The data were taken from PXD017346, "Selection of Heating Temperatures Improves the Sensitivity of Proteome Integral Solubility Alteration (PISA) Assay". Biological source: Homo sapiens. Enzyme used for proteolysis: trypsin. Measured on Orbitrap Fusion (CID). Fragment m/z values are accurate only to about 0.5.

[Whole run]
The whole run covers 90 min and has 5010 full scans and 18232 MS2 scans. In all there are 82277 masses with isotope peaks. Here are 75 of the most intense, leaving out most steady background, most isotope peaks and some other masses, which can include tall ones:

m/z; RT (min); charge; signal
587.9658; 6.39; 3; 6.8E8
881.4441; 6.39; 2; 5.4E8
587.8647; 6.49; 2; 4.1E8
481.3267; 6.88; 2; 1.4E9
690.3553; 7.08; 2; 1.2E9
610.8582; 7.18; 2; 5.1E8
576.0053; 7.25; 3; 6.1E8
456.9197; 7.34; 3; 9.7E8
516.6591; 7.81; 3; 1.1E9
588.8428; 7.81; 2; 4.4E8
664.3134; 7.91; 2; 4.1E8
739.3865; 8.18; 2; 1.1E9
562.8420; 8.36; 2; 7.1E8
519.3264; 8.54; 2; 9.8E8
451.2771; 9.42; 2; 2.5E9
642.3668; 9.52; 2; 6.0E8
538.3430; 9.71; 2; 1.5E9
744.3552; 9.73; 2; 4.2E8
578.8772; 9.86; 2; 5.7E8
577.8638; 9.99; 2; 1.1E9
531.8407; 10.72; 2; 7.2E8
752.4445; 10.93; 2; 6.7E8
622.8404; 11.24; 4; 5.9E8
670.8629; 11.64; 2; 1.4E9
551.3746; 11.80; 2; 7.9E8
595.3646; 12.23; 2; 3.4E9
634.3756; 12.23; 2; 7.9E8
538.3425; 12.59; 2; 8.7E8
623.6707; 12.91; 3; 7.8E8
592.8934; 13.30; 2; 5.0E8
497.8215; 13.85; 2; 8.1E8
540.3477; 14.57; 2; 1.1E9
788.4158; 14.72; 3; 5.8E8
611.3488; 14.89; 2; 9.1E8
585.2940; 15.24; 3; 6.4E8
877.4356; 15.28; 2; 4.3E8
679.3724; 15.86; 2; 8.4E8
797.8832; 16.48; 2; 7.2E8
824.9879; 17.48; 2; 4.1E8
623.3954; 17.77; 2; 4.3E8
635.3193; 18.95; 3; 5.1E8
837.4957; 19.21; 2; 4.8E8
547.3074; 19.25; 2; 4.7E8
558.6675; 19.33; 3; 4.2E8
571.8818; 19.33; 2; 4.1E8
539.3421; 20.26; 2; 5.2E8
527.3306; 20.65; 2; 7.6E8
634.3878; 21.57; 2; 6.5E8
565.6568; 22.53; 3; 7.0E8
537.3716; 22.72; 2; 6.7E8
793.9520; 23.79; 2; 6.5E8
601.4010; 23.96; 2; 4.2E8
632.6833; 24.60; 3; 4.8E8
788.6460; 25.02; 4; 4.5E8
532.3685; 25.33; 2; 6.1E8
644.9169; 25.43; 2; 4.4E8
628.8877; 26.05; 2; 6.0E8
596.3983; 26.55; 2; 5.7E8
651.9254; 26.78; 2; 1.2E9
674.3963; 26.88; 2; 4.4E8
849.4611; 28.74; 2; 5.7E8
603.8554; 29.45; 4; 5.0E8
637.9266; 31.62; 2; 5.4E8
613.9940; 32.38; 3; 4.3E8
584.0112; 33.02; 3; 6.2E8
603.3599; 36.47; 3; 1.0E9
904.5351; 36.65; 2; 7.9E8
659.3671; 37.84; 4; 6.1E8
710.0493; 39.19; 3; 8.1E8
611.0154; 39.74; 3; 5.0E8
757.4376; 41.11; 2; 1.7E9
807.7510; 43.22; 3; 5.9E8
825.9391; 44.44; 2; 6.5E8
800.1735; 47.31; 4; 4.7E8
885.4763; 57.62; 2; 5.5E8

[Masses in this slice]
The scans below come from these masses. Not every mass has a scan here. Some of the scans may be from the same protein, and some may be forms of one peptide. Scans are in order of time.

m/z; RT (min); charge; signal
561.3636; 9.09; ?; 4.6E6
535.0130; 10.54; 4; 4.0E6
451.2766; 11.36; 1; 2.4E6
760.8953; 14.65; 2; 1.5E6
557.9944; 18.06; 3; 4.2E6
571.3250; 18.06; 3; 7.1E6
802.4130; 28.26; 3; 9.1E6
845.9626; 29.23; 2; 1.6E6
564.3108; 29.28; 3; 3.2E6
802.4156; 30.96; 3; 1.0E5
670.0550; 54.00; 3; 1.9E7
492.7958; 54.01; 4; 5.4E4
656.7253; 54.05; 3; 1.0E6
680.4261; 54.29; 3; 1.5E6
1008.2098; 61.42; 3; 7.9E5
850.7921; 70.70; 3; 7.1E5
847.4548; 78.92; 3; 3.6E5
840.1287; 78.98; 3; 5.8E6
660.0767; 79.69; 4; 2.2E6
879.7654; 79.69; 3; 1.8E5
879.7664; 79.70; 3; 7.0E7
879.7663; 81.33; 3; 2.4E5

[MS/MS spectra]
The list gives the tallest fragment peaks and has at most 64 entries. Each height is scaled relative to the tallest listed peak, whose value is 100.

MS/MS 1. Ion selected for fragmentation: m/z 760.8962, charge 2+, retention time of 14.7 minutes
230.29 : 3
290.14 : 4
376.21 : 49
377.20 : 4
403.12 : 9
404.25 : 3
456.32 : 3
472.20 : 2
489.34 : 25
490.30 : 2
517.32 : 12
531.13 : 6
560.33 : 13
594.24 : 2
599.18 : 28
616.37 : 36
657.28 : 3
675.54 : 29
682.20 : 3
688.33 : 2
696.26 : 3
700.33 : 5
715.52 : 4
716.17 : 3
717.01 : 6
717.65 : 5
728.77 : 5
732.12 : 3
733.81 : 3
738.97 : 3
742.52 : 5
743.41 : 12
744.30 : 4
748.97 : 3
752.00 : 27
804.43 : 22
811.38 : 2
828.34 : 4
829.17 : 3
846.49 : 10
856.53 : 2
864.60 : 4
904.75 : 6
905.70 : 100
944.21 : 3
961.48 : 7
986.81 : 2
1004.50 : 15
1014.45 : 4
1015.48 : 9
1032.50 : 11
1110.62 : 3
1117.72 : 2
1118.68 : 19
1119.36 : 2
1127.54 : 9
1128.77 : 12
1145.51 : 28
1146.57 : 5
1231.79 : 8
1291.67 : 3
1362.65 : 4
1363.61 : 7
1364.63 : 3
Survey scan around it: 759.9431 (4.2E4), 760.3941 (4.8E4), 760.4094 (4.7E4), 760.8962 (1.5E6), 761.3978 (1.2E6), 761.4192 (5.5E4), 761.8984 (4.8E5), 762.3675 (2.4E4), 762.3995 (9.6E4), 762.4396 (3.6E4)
Peptide call: C[+57.0215]ELNVTEDALK[+229.1629] (prob. 99%)
Protein: ATP-dependent clpX-like chaperone, mitochondrial (CLPX, O76031)
Ions assigned:
mz,ion
290.14,b2+
376.21,y1+
377.20,y1+ M+1
403.12,b3+
404.25,b3+ M+1
489.34,y2+
490.30,y2+ M+1
517.32,b4+
560.33,y3+
599.18,b5-NH3+
616.37,b5+
675.54,y4+
700.33,b6-NH3+
752.00,precursor-H2O++
804.43,y5+
828.34,b7-H2O+
829.17,b7-H2O+ M+1
846.49,b7+
905.70,y6+
961.48,b8+
1004.50,y7+
1014.45,b9-H2O+
1015.48,b9-NH3+
1032.50,b9+
1118.68,y8+
1127.54,b10-H2O+
1145.51,b10+
1146.57,b10+ M+1
1231.79,y9+

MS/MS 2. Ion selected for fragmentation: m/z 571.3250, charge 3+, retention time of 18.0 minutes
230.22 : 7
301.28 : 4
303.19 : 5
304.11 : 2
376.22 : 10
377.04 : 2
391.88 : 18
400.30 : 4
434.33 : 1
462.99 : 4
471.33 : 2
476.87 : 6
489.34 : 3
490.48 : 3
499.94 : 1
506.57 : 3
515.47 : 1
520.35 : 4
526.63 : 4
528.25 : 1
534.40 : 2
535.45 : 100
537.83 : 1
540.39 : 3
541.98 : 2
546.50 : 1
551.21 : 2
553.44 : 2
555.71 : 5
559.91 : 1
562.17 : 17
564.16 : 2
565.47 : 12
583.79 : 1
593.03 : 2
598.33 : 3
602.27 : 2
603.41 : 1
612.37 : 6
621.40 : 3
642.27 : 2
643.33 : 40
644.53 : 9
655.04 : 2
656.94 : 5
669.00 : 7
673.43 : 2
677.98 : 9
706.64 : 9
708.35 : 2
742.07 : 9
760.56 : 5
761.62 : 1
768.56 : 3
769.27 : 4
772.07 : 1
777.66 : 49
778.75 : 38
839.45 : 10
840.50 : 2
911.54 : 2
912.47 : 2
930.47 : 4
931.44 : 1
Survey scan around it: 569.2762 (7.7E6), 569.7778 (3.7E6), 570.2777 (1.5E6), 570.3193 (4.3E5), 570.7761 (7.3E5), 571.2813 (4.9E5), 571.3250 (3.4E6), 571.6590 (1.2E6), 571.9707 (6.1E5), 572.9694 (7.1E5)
Peptide call: [+229.1629]-AVAGDASESALLK[+229.1629], carrying a sodium ion in place of a proton (+21.982 Da) at an undetermined site (prob. 90%)
Protein: Sodium/potassium-transporting ATPase subunit alpha-1 (ATP1A1, P05023)
Ions assigned:
mz,ion
301.28,b1+
376.22,y1+
377.04,y1+ M+1
400.30,b2+
476.87,b8++
489.34,y2+
520.35,b9++
535.45,y8++
565.47,precursor-H2O+++
621.40,y10++
643.33,b5+
644.53,b5+ M+1
656.94,y11++
669.00,b12++
706.64,y12++
760.56,y5+
761.62,y5+ M+1

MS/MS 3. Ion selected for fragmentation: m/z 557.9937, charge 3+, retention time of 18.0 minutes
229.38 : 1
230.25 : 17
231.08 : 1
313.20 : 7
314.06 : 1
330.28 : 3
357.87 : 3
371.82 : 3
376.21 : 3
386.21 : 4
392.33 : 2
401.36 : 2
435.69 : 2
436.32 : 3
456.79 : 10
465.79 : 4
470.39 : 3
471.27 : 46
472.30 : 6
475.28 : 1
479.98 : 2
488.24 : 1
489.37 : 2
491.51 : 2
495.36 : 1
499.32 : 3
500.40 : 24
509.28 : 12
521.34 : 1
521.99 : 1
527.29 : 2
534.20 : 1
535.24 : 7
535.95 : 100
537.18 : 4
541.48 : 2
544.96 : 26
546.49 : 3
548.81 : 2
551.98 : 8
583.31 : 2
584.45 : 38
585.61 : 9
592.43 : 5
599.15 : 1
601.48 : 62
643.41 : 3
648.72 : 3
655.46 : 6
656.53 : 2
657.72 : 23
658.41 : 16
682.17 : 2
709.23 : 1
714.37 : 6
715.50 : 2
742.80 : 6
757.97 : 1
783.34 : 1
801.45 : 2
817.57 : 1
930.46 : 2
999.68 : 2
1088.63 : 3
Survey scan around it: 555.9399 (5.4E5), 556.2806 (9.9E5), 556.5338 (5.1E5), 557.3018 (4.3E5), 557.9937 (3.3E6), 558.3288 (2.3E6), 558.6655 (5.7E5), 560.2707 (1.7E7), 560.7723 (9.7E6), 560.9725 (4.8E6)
Peptide call: unknown

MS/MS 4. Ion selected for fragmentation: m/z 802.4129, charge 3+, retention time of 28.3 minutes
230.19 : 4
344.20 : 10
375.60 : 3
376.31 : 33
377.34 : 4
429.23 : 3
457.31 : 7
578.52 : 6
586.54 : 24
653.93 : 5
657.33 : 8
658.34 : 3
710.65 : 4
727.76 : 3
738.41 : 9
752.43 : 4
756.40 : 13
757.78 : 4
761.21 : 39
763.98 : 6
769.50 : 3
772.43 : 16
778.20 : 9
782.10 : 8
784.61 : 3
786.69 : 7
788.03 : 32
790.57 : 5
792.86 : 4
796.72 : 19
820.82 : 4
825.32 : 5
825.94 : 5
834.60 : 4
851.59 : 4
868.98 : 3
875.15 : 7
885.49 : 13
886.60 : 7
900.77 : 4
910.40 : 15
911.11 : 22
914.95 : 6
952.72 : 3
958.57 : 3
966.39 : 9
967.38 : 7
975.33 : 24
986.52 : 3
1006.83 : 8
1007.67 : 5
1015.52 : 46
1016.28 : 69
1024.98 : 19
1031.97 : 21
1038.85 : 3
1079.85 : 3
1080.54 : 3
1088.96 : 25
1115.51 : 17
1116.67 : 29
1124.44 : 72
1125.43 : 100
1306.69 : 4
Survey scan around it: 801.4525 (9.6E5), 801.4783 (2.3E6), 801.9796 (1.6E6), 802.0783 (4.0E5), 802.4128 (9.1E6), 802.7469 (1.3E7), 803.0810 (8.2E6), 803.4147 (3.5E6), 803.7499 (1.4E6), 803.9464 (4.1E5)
Peptide call: no confident match

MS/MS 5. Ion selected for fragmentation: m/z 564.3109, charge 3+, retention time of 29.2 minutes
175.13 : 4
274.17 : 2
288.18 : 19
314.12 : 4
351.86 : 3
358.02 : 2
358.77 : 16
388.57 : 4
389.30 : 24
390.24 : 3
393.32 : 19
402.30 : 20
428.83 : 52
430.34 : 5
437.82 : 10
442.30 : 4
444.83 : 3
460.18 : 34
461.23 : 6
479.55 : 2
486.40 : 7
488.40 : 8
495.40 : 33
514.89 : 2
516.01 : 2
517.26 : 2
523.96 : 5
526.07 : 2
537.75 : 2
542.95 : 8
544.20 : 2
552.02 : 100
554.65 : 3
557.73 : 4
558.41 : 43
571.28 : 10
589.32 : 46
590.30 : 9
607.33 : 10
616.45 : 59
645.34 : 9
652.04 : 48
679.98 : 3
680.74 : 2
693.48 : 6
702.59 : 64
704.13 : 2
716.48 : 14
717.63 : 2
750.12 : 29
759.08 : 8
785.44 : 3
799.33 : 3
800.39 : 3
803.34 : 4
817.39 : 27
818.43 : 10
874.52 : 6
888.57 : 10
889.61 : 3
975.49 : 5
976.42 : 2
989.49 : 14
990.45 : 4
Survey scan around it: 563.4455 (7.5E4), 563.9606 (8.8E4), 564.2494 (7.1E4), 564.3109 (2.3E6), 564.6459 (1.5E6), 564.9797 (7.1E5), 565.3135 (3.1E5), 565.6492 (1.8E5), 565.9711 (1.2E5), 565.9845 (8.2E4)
Peptide call: [+229.1629]-SLSQASADLEATLR (prob. 99%)
Protein: E3 ubiquitin/ISG15 ligase TRIM25 (TRIM25, Q14258)
Ions assigned:
mz,ion
175.13,y1+
288.18,y2+
358.77,b5++
389.30,y3+
390.24,y3+ M+1
402.30,a2+
428.83,b7-H2O++
430.34,b2+
437.82,b7++
442.30,y4-H2O+
444.83,y8++
460.18,y4+
461.23,y4+ M+1
488.40,y9++
495.40,b8++
517.26,b3+
523.96,y10++
552.02,b9++
558.41,precursor-H2O+++
571.28,y5-H2O+
589.32,y5+
590.30,y5+ M+1
607.33,b10-H2O++
616.45,b10++
645.34,b4+
652.04,b11++
702.59,b12++
716.48,b5+
717.63,b5+ M+1
750.12,b13-H2O++
759.08,b13++
785.44,b6-H2O+
803.34,b6+
817.39,y7+
818.43,y7+ M+1
874.52,b7+
888.57,y8+
889.61,y8+ M+1
975.49,y9+
976.42,y9+ M+1
989.49,b8+
990.45,b8+ M+1

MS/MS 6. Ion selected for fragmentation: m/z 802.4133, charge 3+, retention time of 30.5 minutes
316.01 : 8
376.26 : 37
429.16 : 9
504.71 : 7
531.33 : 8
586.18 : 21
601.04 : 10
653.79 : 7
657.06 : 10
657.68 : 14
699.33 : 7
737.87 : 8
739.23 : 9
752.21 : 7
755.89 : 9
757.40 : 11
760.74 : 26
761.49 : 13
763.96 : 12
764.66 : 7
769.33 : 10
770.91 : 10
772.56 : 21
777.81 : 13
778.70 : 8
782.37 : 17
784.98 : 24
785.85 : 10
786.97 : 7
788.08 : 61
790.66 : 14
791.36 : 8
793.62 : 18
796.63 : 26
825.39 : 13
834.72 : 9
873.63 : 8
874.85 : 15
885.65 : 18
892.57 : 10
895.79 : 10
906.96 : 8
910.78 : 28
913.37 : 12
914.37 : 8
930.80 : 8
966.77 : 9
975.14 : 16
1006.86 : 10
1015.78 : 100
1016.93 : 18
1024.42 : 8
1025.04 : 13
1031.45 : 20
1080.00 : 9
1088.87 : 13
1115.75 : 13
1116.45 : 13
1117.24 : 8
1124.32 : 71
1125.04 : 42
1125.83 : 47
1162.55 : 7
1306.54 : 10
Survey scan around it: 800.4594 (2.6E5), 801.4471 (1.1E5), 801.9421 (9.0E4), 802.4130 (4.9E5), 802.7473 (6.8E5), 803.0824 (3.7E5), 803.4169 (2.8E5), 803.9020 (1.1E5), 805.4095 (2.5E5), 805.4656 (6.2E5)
Peptide call: [+229.1629]-NLEAVETLGSTSTIC[+57.0215]SDK[+229.1629] with a sodium ion in place of a proton (+21.982 Da); the site is not settled (prob. 90%)
Protein: Sodium/potassium-transporting ATPase subunit alpha-1 (ATP1A1, P05023) (or a close relative)
Ions assigned:
mz,ion
376.26,y1+
531.33,y7++
653.79,y10++
657.68,b4+
752.21,y12-H2O++
796.63,precursor-H2O+++
825.39,y13++
873.63,y5+
885.65,b6+
910.78,y15++
975.14,y16++
1006.86,b17-H2O++
1015.78,b17++
1162.55,y8+

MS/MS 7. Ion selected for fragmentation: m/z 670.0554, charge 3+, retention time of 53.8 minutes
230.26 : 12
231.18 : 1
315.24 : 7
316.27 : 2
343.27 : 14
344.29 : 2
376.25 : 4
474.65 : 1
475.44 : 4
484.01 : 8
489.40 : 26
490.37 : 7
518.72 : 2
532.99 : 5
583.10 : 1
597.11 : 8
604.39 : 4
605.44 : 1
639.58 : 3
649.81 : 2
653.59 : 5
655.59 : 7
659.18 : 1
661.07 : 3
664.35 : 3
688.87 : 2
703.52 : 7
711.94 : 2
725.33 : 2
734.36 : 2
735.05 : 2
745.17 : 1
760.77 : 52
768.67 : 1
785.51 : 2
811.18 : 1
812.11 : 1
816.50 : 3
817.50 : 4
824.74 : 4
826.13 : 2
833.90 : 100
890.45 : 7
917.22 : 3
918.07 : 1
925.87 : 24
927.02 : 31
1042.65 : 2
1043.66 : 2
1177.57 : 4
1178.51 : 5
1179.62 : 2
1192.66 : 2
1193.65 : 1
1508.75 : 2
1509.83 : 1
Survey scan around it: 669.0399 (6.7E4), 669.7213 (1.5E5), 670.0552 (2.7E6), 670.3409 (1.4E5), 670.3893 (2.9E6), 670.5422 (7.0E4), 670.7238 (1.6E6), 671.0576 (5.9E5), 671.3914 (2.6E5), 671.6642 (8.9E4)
Peptide call: unidentified

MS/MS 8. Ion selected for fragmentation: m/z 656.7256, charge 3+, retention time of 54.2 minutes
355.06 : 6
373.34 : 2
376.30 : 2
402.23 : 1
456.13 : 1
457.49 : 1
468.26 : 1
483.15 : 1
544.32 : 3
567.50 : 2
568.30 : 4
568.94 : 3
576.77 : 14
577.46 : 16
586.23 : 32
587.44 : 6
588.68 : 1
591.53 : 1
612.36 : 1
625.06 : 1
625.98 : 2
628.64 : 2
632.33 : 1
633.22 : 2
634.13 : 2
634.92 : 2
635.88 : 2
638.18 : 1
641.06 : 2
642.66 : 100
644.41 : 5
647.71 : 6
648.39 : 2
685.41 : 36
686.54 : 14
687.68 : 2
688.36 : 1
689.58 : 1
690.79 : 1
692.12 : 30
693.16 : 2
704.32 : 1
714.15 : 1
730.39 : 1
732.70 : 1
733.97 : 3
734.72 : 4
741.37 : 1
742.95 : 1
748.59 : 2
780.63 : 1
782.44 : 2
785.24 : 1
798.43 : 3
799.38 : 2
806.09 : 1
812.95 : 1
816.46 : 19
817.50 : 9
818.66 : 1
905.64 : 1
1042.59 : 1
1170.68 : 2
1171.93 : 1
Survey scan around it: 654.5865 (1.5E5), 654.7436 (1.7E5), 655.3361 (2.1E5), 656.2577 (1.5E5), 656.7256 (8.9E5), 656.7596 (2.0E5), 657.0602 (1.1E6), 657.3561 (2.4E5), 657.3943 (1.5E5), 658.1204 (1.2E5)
Peptide call: [+229.1629]-LPTFGAPEQLVD[-18.0106]LK[+229.1629] (prob. 85%)
Protein: E3 ubiquitin/ISG15 ligase TRIM25 (TRIM25, Q14258)
Ions assigned:
mz,ion
576.77,y8++ or b9-H2O++
586.23,y3+
641.06,y10++
642.66,b10++
685.41,y4+
686.54,y4+ M+1
692.12,b11++
816.46,b6+
817.50,b6+ M+1
1170.68,b9+

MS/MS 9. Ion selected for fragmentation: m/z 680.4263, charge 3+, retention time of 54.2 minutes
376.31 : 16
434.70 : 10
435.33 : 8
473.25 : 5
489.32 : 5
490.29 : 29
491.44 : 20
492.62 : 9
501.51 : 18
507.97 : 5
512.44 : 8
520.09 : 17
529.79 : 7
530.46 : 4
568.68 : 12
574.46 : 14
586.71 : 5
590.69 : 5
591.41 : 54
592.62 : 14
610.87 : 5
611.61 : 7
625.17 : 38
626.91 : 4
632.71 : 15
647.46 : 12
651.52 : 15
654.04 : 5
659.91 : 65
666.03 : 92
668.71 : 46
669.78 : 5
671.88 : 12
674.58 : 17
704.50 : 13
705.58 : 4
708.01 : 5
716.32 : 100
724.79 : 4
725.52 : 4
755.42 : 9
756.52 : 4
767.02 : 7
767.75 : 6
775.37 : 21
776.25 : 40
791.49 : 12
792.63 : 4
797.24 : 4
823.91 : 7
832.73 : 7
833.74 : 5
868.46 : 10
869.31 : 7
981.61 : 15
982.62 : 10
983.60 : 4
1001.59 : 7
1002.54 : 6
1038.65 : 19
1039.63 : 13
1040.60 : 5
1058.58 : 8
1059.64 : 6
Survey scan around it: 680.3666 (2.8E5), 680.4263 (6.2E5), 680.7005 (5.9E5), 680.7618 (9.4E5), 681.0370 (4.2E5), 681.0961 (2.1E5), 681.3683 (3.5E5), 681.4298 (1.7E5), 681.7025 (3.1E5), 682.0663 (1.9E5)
Peptide call: [+229.1629]-VQVAQILGPLSITNK[+229.1629] (prob. 99%)
Protein: Ubiquitin-associated domain-containing protein 2 (UBAC2, Q8NBM4)
Ions assigned:
mz,ion
376.31,y1+
473.25,y2-NH3+
490.29,y2+
501.51,y7++
520.09,b8++
529.79,y8++
568.68,b9++
591.41,y3+
625.17,b10++
668.71,b11++
674.58,precursor-H2O+++
704.50,y4+
705.58,y4+ M+1
755.42,b5+
756.52,b5+ M+1
775.37,b13++
791.49,y5+
792.63,y5+ M+1
868.46,b6+
869.31,b6+ M+1
981.61,b7+
982.62,b7+ M+1
1001.59,y7+
1002.54,y7+ M+1
1038.65,b8+
1039.63,b8+ M+1
1058.58,y8+
1059.64,y8+ M+1

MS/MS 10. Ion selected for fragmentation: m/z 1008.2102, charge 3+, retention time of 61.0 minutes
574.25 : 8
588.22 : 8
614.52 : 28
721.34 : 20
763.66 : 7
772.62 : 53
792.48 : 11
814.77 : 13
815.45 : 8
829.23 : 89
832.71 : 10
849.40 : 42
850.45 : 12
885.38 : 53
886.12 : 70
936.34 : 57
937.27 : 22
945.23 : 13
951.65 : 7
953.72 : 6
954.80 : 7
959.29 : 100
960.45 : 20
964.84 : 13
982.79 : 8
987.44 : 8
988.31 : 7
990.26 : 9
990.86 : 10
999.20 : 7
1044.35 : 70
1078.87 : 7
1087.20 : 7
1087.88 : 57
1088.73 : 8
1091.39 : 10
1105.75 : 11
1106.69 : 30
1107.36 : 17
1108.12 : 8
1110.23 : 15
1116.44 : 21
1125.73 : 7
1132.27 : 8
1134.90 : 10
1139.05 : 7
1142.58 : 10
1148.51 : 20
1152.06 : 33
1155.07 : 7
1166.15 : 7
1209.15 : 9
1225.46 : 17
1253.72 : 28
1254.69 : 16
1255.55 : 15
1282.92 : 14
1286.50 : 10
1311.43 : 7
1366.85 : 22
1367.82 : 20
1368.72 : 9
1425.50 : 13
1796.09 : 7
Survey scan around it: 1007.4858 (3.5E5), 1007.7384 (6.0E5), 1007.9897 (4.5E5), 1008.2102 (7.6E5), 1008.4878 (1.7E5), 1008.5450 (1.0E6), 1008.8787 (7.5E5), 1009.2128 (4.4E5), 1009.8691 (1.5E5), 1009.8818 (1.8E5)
Peptide call: [+229.1629]-LRGETVQVDTTNILFVASGAFNGLDR (prob. 90%)
Protein: ATP-dependent clpX-like chaperone, mitochondrial (CLPX, O76031)
Ions assigned:
mz,ion
574.25,y5+
614.52,b9++
721.34,y6+
772.62,b12++
792.48,y7+
829.23,b13++
849.40,y8+
850.45,y8+ M+1
885.38,b6+ or b14++
936.34,y9+
937.27,y9+ M+1
959.29,b15++
1044.35,b17++
1078.87,b18-H2O++
1087.88,b18++
1106.69,y11+
1107.36,b19-H2O++
1110.23,y21-H2O++
1116.44,b19++
1142.58,b20-H2O++
1152.06,b20++
1253.72,y12+
1254.69,y12+ M+1
1366.85,y13+
1367.82,y13+ M+1
1796.09,y17+

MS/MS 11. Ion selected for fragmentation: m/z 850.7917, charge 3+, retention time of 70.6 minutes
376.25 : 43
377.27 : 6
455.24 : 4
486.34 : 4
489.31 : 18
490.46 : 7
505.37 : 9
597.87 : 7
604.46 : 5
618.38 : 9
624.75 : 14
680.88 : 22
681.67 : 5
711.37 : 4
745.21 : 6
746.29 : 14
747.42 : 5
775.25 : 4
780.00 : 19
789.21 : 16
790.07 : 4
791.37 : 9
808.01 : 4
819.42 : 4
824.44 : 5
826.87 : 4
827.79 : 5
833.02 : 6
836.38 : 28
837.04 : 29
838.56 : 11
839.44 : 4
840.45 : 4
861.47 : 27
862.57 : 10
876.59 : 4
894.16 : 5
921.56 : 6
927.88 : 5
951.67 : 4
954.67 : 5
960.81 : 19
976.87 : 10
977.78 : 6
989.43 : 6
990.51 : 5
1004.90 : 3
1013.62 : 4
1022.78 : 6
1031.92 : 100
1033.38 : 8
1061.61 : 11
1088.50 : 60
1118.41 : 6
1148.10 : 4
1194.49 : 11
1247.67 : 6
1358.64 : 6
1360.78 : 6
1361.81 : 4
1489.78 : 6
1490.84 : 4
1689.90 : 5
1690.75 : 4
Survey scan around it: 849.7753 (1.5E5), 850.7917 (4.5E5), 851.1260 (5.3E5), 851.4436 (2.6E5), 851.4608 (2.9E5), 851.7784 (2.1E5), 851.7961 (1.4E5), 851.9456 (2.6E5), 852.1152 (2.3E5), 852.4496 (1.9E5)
Peptide call: [+229.1629]-W[+31.9898]IDISLEEIESIDQEIK[+229.1629] (prob. 85%)
Protein: Immunoglobulin-binding protein 1 (IGBP1, P78318) (or a close relative)
Ions assigned:
mz,ion
376.25,y1+
377.27,y1+ M+1
489.31,y2+
490.46,y2+ M+1
618.38,y3+
624.75,b8++
680.88,b9++
746.29,y4+
747.42,y4+ M+1
780.00,b11-H2O++
789.21,b11++
836.38,b12-H2O++
861.47,y5+
862.57,y5+ M+1
876.59,b5+
989.43,b6+
1031.92,b15++
1061.61,y7+
1088.50,b16++
1247.67,b8+
1360.78,b9+
1361.81,b9+ M+1
1489.78,b10+
1490.84,b10+ M+1
1689.90,b12+
1690.75,b12+ M+1

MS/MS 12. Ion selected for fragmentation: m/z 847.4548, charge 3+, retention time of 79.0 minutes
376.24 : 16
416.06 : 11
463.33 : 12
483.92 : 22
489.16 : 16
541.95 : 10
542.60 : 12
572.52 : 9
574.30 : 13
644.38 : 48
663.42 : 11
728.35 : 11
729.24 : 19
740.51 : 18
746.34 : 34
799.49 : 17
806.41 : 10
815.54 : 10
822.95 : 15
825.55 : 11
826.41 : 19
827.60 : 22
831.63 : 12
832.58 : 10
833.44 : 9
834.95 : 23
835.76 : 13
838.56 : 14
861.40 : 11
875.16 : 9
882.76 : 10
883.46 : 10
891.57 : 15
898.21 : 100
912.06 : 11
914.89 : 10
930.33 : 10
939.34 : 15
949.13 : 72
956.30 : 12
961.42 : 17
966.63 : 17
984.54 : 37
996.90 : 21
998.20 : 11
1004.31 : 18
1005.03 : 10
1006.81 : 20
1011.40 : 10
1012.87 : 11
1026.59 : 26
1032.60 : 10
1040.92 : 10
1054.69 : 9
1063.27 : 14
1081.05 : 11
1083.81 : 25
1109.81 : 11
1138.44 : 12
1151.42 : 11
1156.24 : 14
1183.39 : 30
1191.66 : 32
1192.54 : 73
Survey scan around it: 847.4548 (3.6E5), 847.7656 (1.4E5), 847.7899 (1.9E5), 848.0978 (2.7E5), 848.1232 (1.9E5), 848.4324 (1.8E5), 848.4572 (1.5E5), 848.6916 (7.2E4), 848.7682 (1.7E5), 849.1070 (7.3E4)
Compared with scan 11, the neutral mass is about 10.01 Da lighter. Shared peaks include that scan's y1+, y2+ and y4+. Moved by the same mass, divided by the ion's charge: scan 11's b15++ to 1026.59.
Peptide call: [+229.1629]-WIDISLEEIESIDQEIK[+229.1629] with a sodium ion in place of a proton (+21.982 Da); the site is not settled (prob. 90%)
Protein: Immunoglobulin-binding protein 1 (IGBP1, P78318) (or a close relative)
Ions assigned:
mz,ion
376.24,y1+
489.16,y2+
644.38,b3+
663.42,y9++
728.35,y10++ or y4-H2O+
746.34,y4+
826.41,b5-H2O+
883.46,y5+
898.21,b13++
949.13,y14++
1006.81,y15++
1026.59,b15++
1063.27,y16++

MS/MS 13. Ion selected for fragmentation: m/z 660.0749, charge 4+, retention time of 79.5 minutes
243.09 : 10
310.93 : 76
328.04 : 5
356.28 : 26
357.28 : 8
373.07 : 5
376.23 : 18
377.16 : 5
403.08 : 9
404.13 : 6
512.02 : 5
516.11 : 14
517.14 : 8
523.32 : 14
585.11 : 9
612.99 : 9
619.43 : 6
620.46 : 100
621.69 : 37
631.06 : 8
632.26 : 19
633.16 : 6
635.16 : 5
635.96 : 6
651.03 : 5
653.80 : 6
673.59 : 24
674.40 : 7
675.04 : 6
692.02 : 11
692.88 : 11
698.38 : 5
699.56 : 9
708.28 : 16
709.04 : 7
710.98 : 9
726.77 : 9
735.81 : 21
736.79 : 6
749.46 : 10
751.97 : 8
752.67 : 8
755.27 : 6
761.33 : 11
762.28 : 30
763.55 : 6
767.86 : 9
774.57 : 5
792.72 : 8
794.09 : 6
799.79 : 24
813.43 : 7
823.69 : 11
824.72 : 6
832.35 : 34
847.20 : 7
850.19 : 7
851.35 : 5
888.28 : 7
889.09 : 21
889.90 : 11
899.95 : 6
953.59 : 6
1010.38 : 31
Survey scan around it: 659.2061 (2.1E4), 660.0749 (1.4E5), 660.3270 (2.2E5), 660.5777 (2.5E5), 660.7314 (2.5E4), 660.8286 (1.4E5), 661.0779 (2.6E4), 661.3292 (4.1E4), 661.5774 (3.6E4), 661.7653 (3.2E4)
Peptide call: [+42.0106]-AELC[+57.0215]PLAEELSC[+57.0215]SIC[+57.0215]LEPFK[+229.1629] (prob. 99%)
Protein: E3 ubiquitin/ISG15 ligase TRIM25 (TRIM25, Q14258)
Ions assigned:
mz,ion
243.09,b2+
310.93,y3++
356.28,b3+
357.28,b3+ M+1
376.23,y1+
377.16,y1+ M+1
516.11,b4+
523.32,y2+
585.11,b10++ or a5+
620.46,y3+
692.02,y9++
699.56,b12-H2O++
708.28,b12++ or b6-H2O+
735.81,y10++
749.46,y4+
751.97,b13++

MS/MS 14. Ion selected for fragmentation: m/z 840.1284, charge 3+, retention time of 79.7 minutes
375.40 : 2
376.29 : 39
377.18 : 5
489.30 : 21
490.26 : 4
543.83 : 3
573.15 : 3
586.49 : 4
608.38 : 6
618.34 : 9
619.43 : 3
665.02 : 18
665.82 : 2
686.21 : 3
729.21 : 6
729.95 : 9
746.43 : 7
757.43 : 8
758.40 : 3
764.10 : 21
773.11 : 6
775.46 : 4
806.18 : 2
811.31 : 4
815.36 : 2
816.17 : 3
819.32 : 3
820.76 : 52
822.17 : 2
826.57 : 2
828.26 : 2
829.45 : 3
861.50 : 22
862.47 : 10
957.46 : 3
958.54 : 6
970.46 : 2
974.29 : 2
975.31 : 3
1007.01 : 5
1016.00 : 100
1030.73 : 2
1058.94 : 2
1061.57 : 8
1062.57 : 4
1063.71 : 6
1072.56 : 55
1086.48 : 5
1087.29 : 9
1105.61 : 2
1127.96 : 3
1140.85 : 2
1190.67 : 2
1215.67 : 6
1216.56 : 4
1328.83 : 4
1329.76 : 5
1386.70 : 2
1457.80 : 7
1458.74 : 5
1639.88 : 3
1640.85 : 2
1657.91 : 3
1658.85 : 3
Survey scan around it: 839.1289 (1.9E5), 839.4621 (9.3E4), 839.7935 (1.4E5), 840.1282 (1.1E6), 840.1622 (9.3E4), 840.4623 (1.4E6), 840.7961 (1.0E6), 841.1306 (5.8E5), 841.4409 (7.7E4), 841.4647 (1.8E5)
Against scan 12, this peptide measures about 21.98 Da lighter. The peaks in common include that scan's y1+, y2+ and y4+. Shifted by that mass, divided by the ion's charge: that scan's b15++ to 1016.00, y5+ to 861.50.
Peptide call: [+229.1629]-WIDISLEEIESIDQEIK[+229.1629] (prob. 99%)
Protein: Immunoglobulin-binding protein 1 (IGBP1, P78318) (or a close relative)
Ions assigned:
mz,ion
376.29,y1+
377.18,y1+ M+1
489.30,y2+
490.26,y2+ M+1
608.38,b8++
618.34,y3+
619.43,y3+ M+1
665.02,b9++
746.43,y4+
757.43,b4+
758.40,b4+ M+1
764.10,b11-H2O++
820.76,b12-H2O++
861.50,y5+
862.47,y5+ M+1
1016.00,b15++
1061.57,y7+
1062.57,y7+ M+1
1086.48,b7+
1190.67,y8+
1215.67,b8+
1216.56,b8+ M+1
1328.83,b9+
1457.80,b10+
1458.74,b10+ M+1
1639.88,b12-H2O+
1640.85,b12-H2O+ M+1
1657.91,b12+
1658.85,b12+ M+1

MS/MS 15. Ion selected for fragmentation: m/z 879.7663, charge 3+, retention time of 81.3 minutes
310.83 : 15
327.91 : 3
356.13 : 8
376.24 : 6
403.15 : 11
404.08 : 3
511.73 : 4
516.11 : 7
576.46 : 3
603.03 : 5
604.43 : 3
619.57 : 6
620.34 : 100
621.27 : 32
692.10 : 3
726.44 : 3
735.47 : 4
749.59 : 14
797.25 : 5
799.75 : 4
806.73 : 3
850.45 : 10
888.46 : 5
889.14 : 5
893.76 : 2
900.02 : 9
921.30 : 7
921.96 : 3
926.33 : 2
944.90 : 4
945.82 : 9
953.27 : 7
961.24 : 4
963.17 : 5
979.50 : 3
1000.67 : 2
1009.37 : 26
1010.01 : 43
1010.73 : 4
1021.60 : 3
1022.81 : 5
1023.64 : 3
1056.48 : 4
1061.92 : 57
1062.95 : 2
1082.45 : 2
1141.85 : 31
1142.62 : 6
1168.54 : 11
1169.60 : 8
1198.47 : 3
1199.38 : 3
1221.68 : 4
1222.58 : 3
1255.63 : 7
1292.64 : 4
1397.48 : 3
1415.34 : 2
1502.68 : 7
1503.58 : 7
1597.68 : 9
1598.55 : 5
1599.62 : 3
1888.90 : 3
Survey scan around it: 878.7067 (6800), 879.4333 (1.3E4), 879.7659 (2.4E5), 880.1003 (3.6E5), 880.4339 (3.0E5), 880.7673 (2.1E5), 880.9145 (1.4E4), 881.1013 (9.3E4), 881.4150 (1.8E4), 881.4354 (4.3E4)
Same neutral mass as scan 13, at another charge, but 2 min later. Recurring here: that scan's b3+, b4+, y1+, y3+, y3++, y4+ and y10++.
Peptide call: [+42.0106]-AELC[+57.0215]PLAEELSC[+57.0215]SIC[+57.0215]LEPFK[+229.1629] (prob. 99%)
Protein: E3 ubiquitin/ISG15 ligase TRIM25 (TRIM25, Q14258)
Ions assigned:
mz,ion
310.83,y3++
356.13,b3+
376.24,y1+
511.73,y6++
516.11,b4+
620.34,y3+
621.27,y3+ M+1
735.47,y10++
749.59,y4+
797.25,b7+
888.46,b15++
926.33,b8+
944.90,b16++
1009.37,b17++
1061.92,y16++
1141.85,y17++
1168.54,b10+
1169.60,b10+ M+1
1255.63,b11+
1502.68,b13+
1503.58,b13+ M+1
1597.68,b14-H2O+
1598.55,b14-H2O+ M+1
1888.90,b16+

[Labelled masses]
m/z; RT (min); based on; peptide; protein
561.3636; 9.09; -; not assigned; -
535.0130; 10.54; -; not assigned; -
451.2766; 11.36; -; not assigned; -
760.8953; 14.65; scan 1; C[+57.0215]ELNVTEDALK[+229.1629]; CLPX
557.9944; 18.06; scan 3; not assigned; -
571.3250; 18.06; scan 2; [+229.1629]-AVAGDASESALLK[+229.1629], carrying a sodium ion in place of a proton (+21.982 Da) at an undetermined site; ATP1A1
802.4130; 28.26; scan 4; not assigned; -
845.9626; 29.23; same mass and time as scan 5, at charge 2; [+229.1629]-SLSQASADLEATLR; TRIM25
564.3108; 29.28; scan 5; [+229.1629]-SLSQASADLEATLR; TRIM25
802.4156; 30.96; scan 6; [+229.1629]-NLEAVETLGSTSTIC[+57.0215]SDK[+229.1629] and a sodium ion in place of a proton (+21.982 Da), position not fixed by the fragments; ATP1A1 (or a close relative)
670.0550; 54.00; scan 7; not assigned; -
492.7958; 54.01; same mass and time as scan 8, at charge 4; [+229.1629]-LPTFGAPEQLVD[-18.0106]LK[+229.1629]; TRIM25
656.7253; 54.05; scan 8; [+229.1629]-LPTFGAPEQLVD[-18.0106]LK[+229.1629]; TRIM25
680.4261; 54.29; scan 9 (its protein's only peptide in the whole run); [+229.1629]-VQVAQILGPLSITNK[+229.1629]; UBAC2 (rests on one peptide)
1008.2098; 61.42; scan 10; [+229.1629]-LRGETVQVDTTNILFVASGAFNGLDR; CLPX
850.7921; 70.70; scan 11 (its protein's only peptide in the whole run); [+229.1629]-W[+31.9898]IDISLEEIESIDQEIK[+229.1629]; IGBP1 (or a close relative) (rests on one peptide)
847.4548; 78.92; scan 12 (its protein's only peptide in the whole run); [+229.1629]-WIDISLEEIESIDQEIK[+229.1629] with a sodium ion in place of a proton (+21.982 Da) (unlocalised); IGBP1 (or a close relative) (rests on one peptide)
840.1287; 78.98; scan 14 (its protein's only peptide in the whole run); [+229.1629]-WIDISLEEIESIDQEIK[+229.1629]; IGBP1 (or a close relative) (rests on one peptide)
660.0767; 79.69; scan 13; [+42.0106]-AELC[+57.0215]PLAEELSC[+57.0215]SIC[+57.0215]LEPFK[+229.1629]; TRIM25
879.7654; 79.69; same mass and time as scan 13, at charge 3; [+42.0106]-AELC[+57.0215]PLAEELSC[+57.0215]SIC[+57.0215]LEPFK[+229.1629]; TRIM25
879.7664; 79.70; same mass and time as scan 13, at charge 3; [+42.0106]-AELC[+57.0215]PLAEELSC[+57.0215]SIC[+57.0215]LEPFK[+229.1629]; TRIM25
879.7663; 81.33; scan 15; [+42.0106]-AELC[+57.0215]PLAEELSC[+57.0215]SIC[+57.0215]LEPFK[+229.1629]; TRIM25

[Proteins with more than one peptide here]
- Scans 1 and 10: 2 peptides of ATP-dependent clpX-like chaperone, mitochondrial (CLPX, O76031). These scans cover residues 403-428 and 538-548 of its 633 residues.
- Scans 2 and 6: 2 peptides of Sodium/potassium-transporting ATPase subunit alpha-1 (ATP1A1, P05023). These scans cover residues 360-377 and 446-458 of its 1023 residues. 1 of the peptides could also come from a close relative.
- Scans 5, 8, 13 and 15: 3 peptides of E3 ubiquitin/ISG15 ligase TRIM25 (TRIM25, Q14258). These scans cover residues 2-21, 190-203 and 403-416 of its 630 residues.